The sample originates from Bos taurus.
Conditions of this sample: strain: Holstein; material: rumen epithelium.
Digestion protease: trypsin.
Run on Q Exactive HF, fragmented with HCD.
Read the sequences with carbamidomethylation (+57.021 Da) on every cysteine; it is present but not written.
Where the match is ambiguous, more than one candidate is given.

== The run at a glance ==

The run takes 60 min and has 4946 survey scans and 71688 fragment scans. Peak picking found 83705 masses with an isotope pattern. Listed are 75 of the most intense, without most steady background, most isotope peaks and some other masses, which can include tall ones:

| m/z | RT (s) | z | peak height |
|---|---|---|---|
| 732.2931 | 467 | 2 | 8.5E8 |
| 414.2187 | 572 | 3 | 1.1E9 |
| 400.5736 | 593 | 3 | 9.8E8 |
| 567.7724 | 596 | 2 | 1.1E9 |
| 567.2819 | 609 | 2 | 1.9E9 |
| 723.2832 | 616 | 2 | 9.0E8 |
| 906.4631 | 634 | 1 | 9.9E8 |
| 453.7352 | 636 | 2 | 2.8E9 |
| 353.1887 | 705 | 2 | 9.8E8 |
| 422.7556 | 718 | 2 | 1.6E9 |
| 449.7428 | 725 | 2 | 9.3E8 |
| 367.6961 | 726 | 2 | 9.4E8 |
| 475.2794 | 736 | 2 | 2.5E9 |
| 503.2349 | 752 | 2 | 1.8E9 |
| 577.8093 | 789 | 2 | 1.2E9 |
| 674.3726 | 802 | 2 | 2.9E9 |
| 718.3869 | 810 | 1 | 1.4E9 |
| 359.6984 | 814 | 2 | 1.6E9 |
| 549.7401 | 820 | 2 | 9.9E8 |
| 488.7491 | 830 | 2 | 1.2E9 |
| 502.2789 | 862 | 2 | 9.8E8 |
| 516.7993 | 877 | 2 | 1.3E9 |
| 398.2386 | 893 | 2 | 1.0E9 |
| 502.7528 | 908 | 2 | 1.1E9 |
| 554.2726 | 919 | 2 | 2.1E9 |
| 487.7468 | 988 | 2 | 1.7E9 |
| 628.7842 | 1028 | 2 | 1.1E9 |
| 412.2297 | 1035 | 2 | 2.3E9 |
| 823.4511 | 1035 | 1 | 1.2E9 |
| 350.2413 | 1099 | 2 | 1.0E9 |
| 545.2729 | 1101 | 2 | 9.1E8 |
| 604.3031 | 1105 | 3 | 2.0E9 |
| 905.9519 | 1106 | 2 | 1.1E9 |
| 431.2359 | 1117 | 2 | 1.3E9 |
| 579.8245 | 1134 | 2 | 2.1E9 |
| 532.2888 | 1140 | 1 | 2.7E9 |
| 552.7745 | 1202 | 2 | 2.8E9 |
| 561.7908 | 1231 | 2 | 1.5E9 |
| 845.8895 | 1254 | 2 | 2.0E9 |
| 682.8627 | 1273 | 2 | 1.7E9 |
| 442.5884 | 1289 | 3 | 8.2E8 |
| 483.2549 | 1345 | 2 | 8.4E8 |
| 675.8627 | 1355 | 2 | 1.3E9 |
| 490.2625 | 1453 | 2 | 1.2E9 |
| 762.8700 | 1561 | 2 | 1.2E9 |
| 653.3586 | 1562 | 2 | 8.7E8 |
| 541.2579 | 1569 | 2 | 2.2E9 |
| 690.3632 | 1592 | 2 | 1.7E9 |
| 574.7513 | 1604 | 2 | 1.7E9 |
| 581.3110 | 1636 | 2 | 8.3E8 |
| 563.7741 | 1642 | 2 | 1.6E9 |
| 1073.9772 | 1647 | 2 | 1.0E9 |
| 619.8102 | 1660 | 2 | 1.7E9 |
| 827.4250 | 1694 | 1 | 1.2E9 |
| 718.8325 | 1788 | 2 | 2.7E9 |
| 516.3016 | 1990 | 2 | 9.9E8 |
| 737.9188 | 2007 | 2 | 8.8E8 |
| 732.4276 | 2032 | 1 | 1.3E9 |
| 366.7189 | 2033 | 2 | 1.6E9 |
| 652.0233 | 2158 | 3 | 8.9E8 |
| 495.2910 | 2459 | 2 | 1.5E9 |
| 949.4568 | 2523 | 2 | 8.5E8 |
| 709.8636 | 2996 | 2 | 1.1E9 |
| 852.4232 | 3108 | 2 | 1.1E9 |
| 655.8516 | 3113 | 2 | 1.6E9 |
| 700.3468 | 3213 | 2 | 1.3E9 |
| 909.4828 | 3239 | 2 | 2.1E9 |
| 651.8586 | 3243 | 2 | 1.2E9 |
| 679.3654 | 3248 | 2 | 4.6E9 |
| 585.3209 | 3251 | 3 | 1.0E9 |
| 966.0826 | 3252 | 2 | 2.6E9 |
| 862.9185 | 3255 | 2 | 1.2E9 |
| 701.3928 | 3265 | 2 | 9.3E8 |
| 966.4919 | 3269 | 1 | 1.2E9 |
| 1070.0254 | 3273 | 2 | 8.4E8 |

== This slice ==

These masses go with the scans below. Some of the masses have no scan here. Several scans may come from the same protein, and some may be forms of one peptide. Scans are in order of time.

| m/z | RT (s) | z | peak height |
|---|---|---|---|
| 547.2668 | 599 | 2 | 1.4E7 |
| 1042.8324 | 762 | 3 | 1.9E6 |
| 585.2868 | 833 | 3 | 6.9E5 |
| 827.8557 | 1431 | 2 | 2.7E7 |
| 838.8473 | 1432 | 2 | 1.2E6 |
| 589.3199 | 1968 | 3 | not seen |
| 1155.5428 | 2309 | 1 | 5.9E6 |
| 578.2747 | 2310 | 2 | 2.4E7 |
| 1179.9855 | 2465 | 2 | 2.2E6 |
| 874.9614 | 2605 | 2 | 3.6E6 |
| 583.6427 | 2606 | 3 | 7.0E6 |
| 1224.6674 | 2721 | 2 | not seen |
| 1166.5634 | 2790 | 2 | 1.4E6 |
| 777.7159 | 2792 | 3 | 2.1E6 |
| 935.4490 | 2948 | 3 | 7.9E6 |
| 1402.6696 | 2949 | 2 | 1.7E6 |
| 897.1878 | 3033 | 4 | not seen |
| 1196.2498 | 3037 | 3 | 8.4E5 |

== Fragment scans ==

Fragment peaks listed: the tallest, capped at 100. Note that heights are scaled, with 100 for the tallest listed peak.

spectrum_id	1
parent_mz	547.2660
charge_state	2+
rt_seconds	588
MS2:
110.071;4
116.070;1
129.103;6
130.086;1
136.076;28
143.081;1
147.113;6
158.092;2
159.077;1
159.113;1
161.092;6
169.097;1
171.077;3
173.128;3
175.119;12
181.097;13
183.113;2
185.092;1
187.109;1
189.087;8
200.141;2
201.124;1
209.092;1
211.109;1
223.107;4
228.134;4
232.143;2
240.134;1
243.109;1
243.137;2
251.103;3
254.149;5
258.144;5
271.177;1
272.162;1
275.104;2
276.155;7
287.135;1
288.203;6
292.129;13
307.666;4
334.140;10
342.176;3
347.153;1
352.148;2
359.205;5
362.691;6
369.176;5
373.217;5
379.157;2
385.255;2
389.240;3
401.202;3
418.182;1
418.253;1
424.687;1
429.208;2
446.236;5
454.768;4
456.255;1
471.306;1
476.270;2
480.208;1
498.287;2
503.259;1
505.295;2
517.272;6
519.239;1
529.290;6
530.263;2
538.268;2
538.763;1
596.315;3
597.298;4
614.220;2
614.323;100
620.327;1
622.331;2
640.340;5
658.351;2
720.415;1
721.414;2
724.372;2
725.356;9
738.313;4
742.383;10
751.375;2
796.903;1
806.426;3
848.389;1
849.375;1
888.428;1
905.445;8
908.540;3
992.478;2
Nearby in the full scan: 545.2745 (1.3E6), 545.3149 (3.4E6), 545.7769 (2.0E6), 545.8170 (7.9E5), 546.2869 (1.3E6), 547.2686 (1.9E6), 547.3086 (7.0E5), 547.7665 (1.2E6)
Peak labels: immonium Y (136.076), y1-NH3 (158.092), internal AS (159.077), a2 (161.092), internal PA (169.097), b2-H2O (171.077), y1 (175.119), internal SP (185.092), b2 (189.087), internal SY-CO (223.107), internal SY (251.103), internal YQ (292.129), y6^2 (307.666), b3-H2O (334.140), y3-NH3 (342.176), b3 (352.148), y3 (359.205), y7-H2O^2 (362.691), internal SYQ (379.157), y4-NH3 (429.208), y4 (446.236), b4 (480.208), y5 (517.272), y6-H2O (596.315), y6-NH3 (597.298), y6 (614.323), y7-H2O (724.372), y7-NH3 (725.356), y7 (742.383), y8-NH3 (888.428), y8 (905.445), y9 (992.478)
Proposed sequence: TSYQPASPSR, probability 99%

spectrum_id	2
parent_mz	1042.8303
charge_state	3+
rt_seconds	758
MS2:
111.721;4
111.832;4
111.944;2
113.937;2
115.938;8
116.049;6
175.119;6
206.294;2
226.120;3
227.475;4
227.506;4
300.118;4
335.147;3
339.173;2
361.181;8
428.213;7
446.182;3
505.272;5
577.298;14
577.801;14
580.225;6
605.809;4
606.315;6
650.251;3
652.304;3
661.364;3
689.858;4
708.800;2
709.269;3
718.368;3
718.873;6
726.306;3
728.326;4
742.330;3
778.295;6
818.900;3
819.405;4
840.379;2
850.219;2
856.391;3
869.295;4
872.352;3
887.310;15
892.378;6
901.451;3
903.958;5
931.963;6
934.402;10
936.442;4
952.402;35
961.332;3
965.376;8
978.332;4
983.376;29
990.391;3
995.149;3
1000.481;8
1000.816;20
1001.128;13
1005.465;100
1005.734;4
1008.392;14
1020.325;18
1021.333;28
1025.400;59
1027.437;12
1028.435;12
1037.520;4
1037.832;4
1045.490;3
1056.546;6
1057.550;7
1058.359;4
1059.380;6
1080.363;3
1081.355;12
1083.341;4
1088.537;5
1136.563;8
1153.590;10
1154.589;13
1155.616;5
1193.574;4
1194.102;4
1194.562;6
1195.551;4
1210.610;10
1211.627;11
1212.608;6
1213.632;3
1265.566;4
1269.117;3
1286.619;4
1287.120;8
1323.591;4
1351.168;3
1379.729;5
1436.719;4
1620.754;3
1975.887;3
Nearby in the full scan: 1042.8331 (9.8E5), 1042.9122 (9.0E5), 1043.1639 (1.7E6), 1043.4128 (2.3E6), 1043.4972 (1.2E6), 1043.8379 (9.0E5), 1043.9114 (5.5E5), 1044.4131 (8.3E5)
Peak labels: no ion series assigned
Proposed sequence: unassigned

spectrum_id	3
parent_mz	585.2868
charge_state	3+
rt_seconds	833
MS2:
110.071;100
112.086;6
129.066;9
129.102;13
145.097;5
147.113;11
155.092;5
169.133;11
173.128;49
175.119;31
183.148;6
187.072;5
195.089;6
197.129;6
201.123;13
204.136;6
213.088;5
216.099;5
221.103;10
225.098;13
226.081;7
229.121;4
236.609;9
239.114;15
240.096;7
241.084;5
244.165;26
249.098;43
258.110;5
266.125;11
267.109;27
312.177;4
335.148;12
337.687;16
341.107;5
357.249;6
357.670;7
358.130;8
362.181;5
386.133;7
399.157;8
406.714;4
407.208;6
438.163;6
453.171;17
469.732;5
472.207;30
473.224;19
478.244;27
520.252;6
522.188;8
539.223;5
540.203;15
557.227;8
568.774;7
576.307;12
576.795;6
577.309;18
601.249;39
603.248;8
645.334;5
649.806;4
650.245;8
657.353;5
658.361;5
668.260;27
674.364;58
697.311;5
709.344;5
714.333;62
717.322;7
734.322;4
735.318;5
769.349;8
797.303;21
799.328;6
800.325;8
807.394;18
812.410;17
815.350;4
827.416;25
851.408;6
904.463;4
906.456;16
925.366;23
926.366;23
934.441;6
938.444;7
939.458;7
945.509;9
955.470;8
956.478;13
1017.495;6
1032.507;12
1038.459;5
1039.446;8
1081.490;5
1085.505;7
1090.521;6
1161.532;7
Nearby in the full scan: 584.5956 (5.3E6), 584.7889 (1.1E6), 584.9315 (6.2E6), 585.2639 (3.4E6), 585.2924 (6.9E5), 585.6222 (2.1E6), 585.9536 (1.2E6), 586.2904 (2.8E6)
Peak labels: immonium H (110.071), immonium R-NH3 (112.086), y1 (175.119), a2 (201.123), b2 (229.121), y2 (335.148), y5^2 (357.670), b4 (472.207), y4 (601.249), y5-NH3 (697.311), y5 (714.333), b8 (812.410)
Proposed sequence: EVQDAVLGQPIHECR via the M+3 peak, probability 40%; EVQDAVLGQ[Deamidated]PIHECR via the M+2 peak, probability 30%; EVQ[Deamidated]DAVLGQPIHECR via the M+2 peak, probability 15%

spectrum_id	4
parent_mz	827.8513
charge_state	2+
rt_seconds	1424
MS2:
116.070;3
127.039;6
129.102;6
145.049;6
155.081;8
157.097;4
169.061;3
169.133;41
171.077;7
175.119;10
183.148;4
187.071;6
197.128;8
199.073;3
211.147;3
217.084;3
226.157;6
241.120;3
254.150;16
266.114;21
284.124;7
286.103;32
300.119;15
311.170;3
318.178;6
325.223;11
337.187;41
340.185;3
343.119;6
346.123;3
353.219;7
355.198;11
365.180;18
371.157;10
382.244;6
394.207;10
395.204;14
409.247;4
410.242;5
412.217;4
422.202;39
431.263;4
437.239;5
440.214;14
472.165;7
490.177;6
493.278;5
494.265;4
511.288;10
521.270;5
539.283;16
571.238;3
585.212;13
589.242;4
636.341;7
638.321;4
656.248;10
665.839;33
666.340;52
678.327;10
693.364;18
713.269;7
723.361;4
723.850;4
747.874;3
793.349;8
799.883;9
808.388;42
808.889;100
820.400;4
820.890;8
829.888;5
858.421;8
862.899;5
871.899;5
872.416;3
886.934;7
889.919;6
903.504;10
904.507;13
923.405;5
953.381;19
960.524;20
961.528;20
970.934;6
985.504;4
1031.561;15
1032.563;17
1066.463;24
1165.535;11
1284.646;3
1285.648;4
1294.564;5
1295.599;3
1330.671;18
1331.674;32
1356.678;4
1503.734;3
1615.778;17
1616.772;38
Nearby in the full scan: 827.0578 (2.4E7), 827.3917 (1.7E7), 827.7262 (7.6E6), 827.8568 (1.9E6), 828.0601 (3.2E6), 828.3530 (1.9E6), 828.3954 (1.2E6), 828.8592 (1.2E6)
Peak labels: y1-H2O (129.102), y3 (318.178), b4-H2O (343.119), y4 (431.263), b5-H2O (472.165), b5 (490.177), b6-H2O (571.238), b6 (589.242), y6 (678.327), y7 (793.349), y8 (953.381), y9 (1066.463), y10 (1165.535), y11 (1294.564)
Proposed sequence: SGSEEVLCDSCIGNK, probability 90%

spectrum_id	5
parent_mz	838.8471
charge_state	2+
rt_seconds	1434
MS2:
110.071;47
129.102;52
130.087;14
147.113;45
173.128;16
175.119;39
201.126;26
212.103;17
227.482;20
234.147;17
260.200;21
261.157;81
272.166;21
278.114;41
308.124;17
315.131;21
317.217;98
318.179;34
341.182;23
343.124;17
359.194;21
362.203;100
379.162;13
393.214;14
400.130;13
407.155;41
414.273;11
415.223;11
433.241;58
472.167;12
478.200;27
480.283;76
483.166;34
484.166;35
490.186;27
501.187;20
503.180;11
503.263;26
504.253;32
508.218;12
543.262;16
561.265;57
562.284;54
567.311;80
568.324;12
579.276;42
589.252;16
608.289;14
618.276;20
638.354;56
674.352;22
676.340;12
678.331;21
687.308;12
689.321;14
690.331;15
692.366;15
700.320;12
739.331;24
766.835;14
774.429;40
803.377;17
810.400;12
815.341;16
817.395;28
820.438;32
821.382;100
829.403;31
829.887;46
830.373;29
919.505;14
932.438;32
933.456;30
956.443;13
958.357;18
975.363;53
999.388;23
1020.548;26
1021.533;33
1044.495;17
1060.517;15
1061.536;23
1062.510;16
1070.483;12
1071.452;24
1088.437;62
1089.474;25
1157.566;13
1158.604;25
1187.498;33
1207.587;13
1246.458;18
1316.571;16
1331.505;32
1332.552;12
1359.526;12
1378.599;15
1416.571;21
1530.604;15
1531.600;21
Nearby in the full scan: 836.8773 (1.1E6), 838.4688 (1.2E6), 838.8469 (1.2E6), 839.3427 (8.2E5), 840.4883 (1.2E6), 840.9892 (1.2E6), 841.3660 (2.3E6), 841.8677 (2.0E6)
Relative to scan 4, this peptide measures about 21.99 Da heavier. The peaks in common include scan 4's b5, b6, y3 and y6. Shifted by that mass: that scan's y7 to 815.341, y8 to 975.363, y9 to 1088.437, y11 to 1316.571.
Peak labels: y1-H2O (129.102), y1-NH3 (130.087), y1 (147.113), y2 (261.157), y3 (318.179), b4-H2O (343.124), b5-H2O (472.167), b5 (490.186), b6 (589.252), y6 (678.331), y13^2 (766.835), y7 (815.341), y8-NH3 (958.357), y8 (975.363), b9 (999.388), y9-NH3 (1071.452), y9 (1088.437), y10 (1187.498), b11 (1246.458), y11 (1316.571), b12 (1359.526), b13 (1416.571), b14 (1530.604), b14 iso1 (1531.600)
Proposed sequence: SGSEEVLCDSCIGNK, carrying a sodium ion in place of a proton (+21.982 Da) at an undetermined site, probability 90%

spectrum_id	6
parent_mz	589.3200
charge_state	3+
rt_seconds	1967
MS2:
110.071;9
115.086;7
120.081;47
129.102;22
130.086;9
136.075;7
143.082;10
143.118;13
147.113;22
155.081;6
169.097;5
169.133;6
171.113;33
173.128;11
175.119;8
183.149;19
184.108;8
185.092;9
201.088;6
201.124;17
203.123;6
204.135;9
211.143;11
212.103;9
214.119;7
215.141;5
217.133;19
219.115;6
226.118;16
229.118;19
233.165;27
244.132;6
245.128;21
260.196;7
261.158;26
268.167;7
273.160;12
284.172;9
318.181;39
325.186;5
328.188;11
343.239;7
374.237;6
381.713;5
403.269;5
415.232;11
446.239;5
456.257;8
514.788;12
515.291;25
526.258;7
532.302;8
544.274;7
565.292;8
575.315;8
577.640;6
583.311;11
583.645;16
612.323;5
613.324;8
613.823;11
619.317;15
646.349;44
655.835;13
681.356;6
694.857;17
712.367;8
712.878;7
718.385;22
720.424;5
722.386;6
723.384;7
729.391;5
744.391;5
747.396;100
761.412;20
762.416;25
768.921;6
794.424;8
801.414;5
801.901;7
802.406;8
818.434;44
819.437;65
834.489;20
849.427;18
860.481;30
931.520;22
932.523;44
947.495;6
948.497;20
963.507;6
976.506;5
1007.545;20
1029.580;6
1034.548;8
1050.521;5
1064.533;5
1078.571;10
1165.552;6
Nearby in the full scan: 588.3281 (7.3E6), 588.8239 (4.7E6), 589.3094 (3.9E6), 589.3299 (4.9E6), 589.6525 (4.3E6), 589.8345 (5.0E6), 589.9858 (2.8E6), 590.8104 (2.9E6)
Peak labels: immonium H (110.071), immonium F (120.081), y1-H2O (129.102), y1-NH3 (130.086), immonium Y (136.075), y1 (147.113), b2-H2O (212.103), y2-NH3 (244.132), y2 (261.158), b3-H2O (325.186), prec-H2O^3 (583.311), prec-NH3^3 (583.645), y9^2 (612.323), b10-H2O^2 (613.324), b10-NH3^2 (613.823), y10^2 (655.835), b11-H2O^2 (694.857), y11^2 (712.367), b12-H2O^2 (744.391), y12^2 (768.921), b13-H2O^2 (801.414), b13-NH3^2 (801.901), b13-NH3^2 iso1 (802.406), y13^2 (819.437), b9-H2O (1078.571)
Proposed sequence: QTLLSHYRPFYVNK, probability 99%
Likely co-fragmented peptide: FPLGPVTSTTR (2+), giving y1 (175.119), b2 (245.128), b4 (415.232), y5 (565.292), y7 (761.412), y8 (818.434), y9 (931.520)

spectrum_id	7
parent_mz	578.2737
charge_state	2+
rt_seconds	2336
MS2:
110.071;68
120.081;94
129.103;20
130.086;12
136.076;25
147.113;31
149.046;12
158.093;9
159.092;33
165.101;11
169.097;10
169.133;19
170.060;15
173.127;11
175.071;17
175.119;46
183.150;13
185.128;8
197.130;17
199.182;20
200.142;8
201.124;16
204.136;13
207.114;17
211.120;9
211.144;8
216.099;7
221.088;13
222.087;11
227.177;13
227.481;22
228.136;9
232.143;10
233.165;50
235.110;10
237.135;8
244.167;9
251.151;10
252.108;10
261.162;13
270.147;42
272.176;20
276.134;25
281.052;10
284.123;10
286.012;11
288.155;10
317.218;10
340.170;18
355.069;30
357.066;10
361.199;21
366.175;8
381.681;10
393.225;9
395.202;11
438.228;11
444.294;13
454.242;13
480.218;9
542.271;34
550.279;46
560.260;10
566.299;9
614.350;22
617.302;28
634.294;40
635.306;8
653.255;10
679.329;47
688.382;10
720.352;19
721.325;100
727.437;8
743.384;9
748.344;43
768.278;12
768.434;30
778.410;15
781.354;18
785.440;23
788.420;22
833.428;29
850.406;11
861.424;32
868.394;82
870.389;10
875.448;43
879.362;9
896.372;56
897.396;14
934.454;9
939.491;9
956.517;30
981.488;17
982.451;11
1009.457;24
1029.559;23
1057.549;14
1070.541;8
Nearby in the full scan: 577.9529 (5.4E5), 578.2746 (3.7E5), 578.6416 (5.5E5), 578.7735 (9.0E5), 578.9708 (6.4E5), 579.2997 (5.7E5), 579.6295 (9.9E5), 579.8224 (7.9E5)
Peak labels: immonium F (120.081), y1-NH3 (158.093), immonium W (159.092), b2 (175.071), y1 (175.119), b3-H2O (270.147), b3 (288.155), y2 (361.199), y5 (634.294), y6 (721.325), y7 (868.394), y8 (981.488)
Proposed sequence: SSLFSGSEWR, probability 99%

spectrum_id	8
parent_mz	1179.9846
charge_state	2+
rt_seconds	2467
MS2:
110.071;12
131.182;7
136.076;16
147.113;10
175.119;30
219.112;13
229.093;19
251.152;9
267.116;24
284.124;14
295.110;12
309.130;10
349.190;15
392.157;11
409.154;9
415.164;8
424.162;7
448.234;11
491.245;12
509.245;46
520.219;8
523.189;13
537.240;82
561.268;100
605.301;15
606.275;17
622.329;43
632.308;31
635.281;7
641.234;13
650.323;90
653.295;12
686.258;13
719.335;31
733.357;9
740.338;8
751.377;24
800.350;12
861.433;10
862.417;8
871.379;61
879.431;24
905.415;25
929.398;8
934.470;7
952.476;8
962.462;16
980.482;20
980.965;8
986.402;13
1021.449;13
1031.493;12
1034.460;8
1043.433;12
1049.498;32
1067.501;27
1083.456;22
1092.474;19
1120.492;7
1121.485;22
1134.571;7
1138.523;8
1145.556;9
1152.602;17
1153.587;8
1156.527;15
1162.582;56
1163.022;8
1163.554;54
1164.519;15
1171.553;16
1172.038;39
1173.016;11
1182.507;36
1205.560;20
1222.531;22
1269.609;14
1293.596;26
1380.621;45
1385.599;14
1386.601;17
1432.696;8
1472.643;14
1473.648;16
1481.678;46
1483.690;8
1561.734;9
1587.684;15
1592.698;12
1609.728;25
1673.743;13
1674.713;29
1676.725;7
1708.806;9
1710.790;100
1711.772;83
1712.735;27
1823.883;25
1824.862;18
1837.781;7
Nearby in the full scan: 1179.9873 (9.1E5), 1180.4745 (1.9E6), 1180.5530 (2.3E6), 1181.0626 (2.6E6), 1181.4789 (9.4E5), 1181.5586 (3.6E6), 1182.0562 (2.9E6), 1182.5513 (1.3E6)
Peak labels: immonium Y (136.076), y1 (147.113), a2 (267.116), b2 (295.110), y3 (349.190), b3 (409.154), b4 (523.189), y5 (561.268), y6 (632.308), b5 (686.258), y7 (719.335), y8 (905.415), y9 (1034.460), y10 (1121.485), y11 (1222.531), y12 (1385.599), y12 iso1 (1386.601), y13 (1472.643), y13 iso1 (1473.648)
Proposed sequence: YMNNYSNSYTSEWSAPDAMK, probability 99%
Likely co-fragmented peptide: LDGNHITQTSLPPDMYECLR (2+), giving y1 (175.119), y3 (448.234), b5 (537.240), b6 (650.323), y5 (740.338), y6 (871.379), b8 (879.431), b9 (980.482), y7 (986.402), y8 (1083.456), y10 (1293.596), y11 (1380.621), y12 (1481.678), y13 (1609.728)

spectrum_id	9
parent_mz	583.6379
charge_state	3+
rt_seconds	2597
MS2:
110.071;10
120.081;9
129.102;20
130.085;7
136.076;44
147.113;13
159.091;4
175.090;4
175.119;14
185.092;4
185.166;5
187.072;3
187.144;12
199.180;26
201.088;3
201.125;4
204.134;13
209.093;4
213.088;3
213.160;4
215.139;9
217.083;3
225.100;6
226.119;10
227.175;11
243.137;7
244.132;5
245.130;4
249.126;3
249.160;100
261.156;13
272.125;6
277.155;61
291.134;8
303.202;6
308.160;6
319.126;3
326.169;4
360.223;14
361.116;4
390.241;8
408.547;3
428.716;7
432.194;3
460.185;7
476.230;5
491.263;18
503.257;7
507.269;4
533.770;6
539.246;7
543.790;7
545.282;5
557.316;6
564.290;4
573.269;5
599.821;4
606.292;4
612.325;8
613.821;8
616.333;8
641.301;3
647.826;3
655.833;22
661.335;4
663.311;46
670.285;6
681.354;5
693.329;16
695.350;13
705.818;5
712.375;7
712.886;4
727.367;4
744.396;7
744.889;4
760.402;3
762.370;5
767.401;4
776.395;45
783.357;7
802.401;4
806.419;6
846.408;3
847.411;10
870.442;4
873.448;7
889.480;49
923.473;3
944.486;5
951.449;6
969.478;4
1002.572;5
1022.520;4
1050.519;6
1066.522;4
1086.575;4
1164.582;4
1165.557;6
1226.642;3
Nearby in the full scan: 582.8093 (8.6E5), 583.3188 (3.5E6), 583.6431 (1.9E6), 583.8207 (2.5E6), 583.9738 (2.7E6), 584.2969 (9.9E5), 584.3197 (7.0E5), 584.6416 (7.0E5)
Relative to scan 6, this peptide measures about 17.05 Da lighter. Recurring here: scan 6's y1, y2, y9^2, y10^2 and y11^2.
Peak labels: immonium H (110.071), immonium F (120.081), y1-H2O (129.102), y1-NH3 (130.085), immonium Y (136.076), y1 (147.113), a2 (185.092), b2 (213.088), y2-NH3 (244.132), y2 (261.156), b3-H2O (308.160), b3 (326.169), y3 (360.223), y8^2 (543.790), internal YRPF (564.290), y9^2 (612.325), b10^2 (613.821), y10^2 (655.833), b11^2 (695.350), y11^2 (712.375), b12^2 (744.889), y12-NH3^2 (760.402), y6 (767.401), y8 (1086.575), b10 (1226.642)
Proposed sequence: [Gln->pyro-Glu]-QTLLSHYRPFYVNK, probability 99%
Likely co-fragmented peptide: YIIIGDMGVGK (2+), giving y2 (204.134), b2 (277.155), y3 (303.202), b3 (390.241), y5 (491.263), y6 (606.292), y7 (663.311), y8 (776.395), y9 (889.480), y10 (1002.572)

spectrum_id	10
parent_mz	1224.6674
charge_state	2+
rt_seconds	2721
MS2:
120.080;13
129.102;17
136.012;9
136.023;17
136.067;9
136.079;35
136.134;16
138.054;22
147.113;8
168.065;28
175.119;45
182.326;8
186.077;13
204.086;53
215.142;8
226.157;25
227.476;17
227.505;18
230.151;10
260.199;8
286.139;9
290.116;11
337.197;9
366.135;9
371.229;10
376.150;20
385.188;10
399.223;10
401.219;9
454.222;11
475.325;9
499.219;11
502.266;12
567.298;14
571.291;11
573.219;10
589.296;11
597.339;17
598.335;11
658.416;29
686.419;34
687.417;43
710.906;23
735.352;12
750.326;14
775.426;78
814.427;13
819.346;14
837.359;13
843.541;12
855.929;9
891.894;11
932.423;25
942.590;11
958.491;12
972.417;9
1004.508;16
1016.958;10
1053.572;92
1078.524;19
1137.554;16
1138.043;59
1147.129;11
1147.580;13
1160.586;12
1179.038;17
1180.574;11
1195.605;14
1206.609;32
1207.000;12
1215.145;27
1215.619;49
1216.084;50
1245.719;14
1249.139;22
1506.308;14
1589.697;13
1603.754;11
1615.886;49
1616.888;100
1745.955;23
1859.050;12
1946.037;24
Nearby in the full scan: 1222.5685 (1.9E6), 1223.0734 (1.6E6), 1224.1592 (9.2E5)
Peak labels: y1-H2O (129.102), y1 (147.113), y2-H2O (230.151), b3 (290.116), b4-H2O (385.188), b5 (502.266), b6-H2O (571.291), b6 (589.296), y6 (658.416), y8 (843.541), y9 (942.590), prec-NH3^2 (1215.145), y12 (1245.719), y16 (1615.886), y16 iso1 (1616.888)
Proposed sequence: MGTLVSLEPSSVTSDVGKPVLTTK via the M+2 peak, probability 90%

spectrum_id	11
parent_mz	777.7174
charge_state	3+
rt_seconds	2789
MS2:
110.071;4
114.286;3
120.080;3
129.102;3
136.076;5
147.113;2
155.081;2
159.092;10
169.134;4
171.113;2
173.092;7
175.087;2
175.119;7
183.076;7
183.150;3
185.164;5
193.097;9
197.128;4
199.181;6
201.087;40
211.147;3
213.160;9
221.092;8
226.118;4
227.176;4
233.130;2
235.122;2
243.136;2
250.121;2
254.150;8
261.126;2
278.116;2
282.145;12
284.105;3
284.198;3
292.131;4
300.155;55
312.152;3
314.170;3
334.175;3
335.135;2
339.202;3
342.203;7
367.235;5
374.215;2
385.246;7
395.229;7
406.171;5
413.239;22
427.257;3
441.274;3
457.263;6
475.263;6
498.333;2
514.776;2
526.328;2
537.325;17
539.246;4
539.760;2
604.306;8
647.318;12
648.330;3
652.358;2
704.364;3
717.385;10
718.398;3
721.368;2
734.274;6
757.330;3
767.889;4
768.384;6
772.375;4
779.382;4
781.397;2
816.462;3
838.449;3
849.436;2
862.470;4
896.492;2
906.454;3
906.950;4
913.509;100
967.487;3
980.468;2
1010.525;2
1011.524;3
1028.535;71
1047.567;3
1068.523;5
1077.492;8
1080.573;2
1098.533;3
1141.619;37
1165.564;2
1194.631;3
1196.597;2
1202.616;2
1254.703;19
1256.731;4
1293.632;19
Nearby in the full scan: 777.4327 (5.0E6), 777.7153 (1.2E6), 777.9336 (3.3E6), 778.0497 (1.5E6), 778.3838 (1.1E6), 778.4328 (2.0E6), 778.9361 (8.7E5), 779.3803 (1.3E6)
Peak labels: immonium H (110.071), y1-H2O (129.102), immonium Y (136.076), y1 (147.113), immonium W (159.092), a2 (193.097), b2 (221.092), b3 (334.175), y4 (537.325), y10^2 (647.318), y5 (652.358), y13^2 (767.889), y6 (781.397), y14^2 (849.436), y15^2 (906.454), y15^2 iso1 (906.950), y7 (967.487), y8 (1068.523), y9 (1196.597), y10 (1293.632)
Proposed sequence: GYIWNYGALPQTWEDPHRK, probability 99%

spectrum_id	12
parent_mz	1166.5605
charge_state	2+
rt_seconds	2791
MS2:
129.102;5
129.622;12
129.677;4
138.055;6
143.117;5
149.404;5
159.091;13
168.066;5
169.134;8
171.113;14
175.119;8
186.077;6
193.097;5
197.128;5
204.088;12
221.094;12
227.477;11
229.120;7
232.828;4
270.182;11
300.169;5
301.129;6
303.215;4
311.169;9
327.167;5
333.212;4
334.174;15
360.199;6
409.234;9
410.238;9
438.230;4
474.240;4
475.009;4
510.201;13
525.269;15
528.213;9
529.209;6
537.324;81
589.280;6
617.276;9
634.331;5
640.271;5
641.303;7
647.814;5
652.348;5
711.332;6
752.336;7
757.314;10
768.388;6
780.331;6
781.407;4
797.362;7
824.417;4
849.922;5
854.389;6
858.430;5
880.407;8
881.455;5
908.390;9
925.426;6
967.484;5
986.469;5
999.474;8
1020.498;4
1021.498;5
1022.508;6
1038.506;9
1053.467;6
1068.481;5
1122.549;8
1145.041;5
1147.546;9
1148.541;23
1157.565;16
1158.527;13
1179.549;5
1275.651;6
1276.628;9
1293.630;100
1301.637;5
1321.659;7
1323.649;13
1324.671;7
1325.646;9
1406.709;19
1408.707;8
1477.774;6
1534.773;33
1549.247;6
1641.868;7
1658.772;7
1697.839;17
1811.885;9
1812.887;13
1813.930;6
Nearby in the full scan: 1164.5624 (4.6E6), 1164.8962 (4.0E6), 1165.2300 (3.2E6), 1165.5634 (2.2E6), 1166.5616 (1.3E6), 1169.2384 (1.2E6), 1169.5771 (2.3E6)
Peak labels: y1-H2O (129.102), immonium W (159.091), a2 (193.097), b2 (221.094), internal IW (300.169), internal WN (301.129), y2 (303.215), internal PQT (327.167), b3 (334.174), internal ALPQ (410.238), internal WEDP (528.213), y4 (537.324), b5-NH3 (617.276), y5-H2O (634.331), y5 (652.348), internal PQTWED (757.314), b6-NH3 (780.331), y6 (781.407), b6 (797.362), b7 (854.389), b8-NH3 (908.390), b8 (925.426), y7 (967.484), y16^2 (999.474), b9-H2O (1020.498), b9-NH3 (1021.498), b9-NH3 iso1 (1022.508), b9 (1038.506), prec-NH3^2 (1157.565), y9-NH3 (1179.549), y10-NH3 (1276.628), y10 (1293.630), y11 (1406.709), y12 (1477.774), y13 (1534.773), y14 (1697.839), y15 (1811.885), y15 iso1 (1812.887)
Proposed sequence: GYIWNYGALPQTWEDPHRK via the M+1 peak, probability 99%

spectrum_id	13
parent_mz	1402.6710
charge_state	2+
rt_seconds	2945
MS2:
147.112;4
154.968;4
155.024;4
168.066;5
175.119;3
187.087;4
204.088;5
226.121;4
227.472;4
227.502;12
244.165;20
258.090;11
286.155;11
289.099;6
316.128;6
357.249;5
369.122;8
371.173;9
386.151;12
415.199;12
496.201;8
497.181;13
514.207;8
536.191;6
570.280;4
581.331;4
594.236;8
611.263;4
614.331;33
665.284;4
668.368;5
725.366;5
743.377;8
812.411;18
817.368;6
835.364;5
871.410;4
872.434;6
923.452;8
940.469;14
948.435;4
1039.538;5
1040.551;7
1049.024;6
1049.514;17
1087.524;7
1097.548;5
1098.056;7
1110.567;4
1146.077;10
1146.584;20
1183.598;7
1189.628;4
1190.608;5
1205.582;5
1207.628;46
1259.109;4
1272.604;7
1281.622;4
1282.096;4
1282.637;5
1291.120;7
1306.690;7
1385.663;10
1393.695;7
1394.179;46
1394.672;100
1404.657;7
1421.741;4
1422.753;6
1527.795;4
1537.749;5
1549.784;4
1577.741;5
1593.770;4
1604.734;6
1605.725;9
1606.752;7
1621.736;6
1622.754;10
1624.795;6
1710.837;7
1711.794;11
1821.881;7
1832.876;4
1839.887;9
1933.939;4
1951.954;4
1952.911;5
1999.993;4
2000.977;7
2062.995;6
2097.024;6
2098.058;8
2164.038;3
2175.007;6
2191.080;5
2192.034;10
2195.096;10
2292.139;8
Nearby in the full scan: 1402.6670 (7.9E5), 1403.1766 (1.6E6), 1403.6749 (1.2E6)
Peak labels: y1 (147.112), b2 (286.155), b3 (415.199), y5 (581.331), b5 (665.284), y6 (668.368), y8 (812.411), b7-H2O (835.364), y9-NH3 (923.452), y9 (940.469), b8-H2O (948.435), y10 (1039.538), y11 (1110.567), y12-H2O (1189.628), y12-NH3 (1190.608), y12 (1207.628), y13 (1306.690), prec-NH3^2 (1394.179), prec-NH3^2 iso1 (1394.672), y14 (1421.741), y14 iso1 (1422.753), y16-NH3 (1606.752), y17 (1710.837), y18-NH3 (1821.881), y19-H2O (1933.939), y19 (1951.954)
Proposed sequence: VWEYSSTIQSSDDVPAVQGSSSFSLK, probability 99%

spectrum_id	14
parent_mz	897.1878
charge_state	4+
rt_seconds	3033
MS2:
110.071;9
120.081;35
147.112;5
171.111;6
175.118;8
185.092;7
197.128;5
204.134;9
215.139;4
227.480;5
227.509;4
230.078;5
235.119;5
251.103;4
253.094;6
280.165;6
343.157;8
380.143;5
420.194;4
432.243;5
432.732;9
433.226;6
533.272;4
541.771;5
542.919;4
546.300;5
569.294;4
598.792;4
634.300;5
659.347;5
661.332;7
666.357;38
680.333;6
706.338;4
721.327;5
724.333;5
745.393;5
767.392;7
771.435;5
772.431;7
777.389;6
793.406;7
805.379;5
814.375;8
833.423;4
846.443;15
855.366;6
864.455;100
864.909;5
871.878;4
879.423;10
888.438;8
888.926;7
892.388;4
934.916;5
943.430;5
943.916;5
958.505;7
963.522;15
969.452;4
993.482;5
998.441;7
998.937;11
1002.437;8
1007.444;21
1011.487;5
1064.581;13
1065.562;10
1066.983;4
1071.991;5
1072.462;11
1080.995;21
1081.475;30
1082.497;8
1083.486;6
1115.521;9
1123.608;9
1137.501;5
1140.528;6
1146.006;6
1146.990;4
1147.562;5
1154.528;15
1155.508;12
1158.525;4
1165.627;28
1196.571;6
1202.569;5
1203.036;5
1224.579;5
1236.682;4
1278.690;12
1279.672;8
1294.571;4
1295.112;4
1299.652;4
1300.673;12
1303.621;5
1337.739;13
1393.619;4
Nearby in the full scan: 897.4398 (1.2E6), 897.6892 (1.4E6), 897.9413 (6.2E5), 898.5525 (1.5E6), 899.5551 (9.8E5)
Peak labels: immonium H (110.071), immonium F (120.081), y1 (147.112), internal GL (171.111), internal VP (197.128), y2 (204.134), internal IT (215.139), internal PH (235.119), b2 (253.094), y4 (432.243), y8^2 (432.732), b10^2 (541.771), b16^3 (542.919), internal PTPHL (546.300), y5 (569.294), b11^2 (598.792), b12^2 (634.300), internal PTPHLD (661.332), y6 (666.357), b6 (680.333), b14^2 (706.338), y7 (767.392), b7 (793.406), b16-NH3^2 (805.379), y8-H2O (846.443), y8 (864.455), b19-NH3^2 (934.916), b19^2 (943.430), y9 (963.522), y28^3 (969.452), b9-H2O (993.482), b20-H2O^2 (998.441), b20-NH3^2 (998.937), b20^2 (1007.444), b9 (1011.487), y10 (1064.581), b21-H2O^2 (1071.991), b21-NH3^2 (1072.462), b21^2 (1080.995), b22-NH3^2 (1146.006), b22^2 (1154.528), y11 (1165.627), b11 (1196.571), b23-NH3^2 (1202.569), y12 (1278.690), b25-NH3^2 (1303.621)
Proposed sequence: HDKEGLLSMANAGSNTN[Deamidated]GSQFFITTVPTPHLDGK, probability 55%; HDKEGLLSMANAGSN[Deamidated]TNGSQFFITTVPTPHLDGK, probability 40%

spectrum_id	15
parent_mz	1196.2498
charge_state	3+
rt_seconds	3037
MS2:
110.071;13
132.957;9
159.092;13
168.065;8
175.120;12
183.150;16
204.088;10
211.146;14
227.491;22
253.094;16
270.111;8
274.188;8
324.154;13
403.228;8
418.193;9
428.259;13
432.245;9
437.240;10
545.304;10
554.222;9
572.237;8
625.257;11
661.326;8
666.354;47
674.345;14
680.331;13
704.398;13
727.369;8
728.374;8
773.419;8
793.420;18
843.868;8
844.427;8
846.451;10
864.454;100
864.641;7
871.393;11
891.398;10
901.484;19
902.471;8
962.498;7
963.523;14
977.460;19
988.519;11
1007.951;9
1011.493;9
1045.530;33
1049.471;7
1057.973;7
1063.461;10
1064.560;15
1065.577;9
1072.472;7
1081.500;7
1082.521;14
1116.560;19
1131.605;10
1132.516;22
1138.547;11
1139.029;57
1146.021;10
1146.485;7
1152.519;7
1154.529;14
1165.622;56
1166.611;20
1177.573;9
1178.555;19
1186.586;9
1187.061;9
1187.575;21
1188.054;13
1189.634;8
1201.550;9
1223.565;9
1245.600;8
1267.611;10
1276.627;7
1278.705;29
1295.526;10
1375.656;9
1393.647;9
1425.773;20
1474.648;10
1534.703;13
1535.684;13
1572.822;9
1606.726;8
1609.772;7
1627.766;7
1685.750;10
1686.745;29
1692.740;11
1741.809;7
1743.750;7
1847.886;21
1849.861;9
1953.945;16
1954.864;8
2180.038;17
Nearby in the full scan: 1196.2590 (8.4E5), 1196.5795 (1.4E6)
Peak labels: immonium H (110.071), b2 (253.094), y4 (432.245), internal PTPHLD (661.326), y6 (666.354), b6 (680.331), y13-H2O^2 (704.398), b7 (793.420), y8-H2O (846.451), y8 (864.454), b17^2 (871.393), b18-NH3^2 (891.398), y9 (963.523), b9 (1011.493), y10 (1064.560), b21-NH3^2 (1072.472), b10 (1082.521), b22-NH3^2 (1146.021), b22^2 (1154.529), y11 (1165.622), b11-H2O (1178.555), y23-H2O^2 (1186.586), y23-NH3^2 (1187.061), b12 (1267.611), y12 (1278.705), b14-H2O (1393.647), y13 (1425.773), y14 (1572.822), b17 (1741.809)
Proposed sequence: HDKEGLLSMANAGSNTN[Deamidated]GSQFFITTVPTPHLDGK via the M+1 peak, probability 80%; HDKEGLLSMANAGSN[Deamidated]TNGSQFFITTVPTPHLDGK via the M+1 peak, probability 10%

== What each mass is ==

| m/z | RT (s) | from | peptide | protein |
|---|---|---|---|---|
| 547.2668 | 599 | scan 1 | TSYQPASPSR | TRIM29 |
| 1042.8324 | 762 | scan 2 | unlabelled | - |
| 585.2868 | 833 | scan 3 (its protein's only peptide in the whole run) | EVQDAVLGQPIHECR via the M+3 peak (uncertain) | BRD10 (rests on one peptide) |
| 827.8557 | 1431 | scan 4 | SGSEEVLCDSCIGNK | TRIM29 |
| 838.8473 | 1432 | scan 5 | SGSEEVLCDSCIGNK, carrying a sodium ion in place of a proton (+21.982 Da) at an undetermined site | TRIM29 |
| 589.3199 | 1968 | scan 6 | QTLLSHYRPFYVNK | TRIM29 |
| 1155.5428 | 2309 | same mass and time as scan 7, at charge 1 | SSLFSGSEWR | TRIM29 |
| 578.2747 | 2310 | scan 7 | SSLFSGSEWR | TRIM29 |
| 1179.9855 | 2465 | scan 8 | YMNNYSNSYTSEWSAPDAMK | TRIM29 |
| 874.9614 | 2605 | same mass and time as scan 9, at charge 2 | [Gln->pyro-Glu]-QTLLSHYRPFYVNK | TRIM29 |
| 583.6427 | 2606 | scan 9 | [Gln->pyro-Glu]-QTLLSHYRPFYVNK | TRIM29 |
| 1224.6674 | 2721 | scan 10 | MGTLVSLEPSSVTSDVGKPVLTTK via the M+2 peak | PSMG3 |
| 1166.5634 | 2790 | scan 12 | GYIWNYGALPQTWEDPHRK via the M+1 peak | PPA2 |
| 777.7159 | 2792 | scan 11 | GYIWNYGALPQTWEDPHRK | PPA2 |
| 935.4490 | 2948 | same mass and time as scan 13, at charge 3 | VWEYSSTIQSSDDVPAVQGSSSFSLK | TRIM29 |
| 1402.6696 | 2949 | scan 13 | VWEYSSTIQSSDDVPAVQGSSSFSLK | TRIM29 |
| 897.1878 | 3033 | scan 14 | HDKEGLLSMANAGSNTN[Deamidated]GSQFFITTVPTPHLDGK (site uncertain) | PPID |
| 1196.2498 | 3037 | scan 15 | HDKEGLLSMANAGSNTN[Deamidated]GSQFFITTVPTPHLDGK via the M+1 peak (uncertain) | PPID |

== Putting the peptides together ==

- Scans 1, 4, 5, 6, 7, 8, 9 and 13: 6 peptides of Tripartite motif-containing protein 29 (TRIM29, A0A3Q1MGC2). These scans cover residues 67-76, 166-180, 450-469, 483-492, 513-538 and 594-607 of its 617 residues.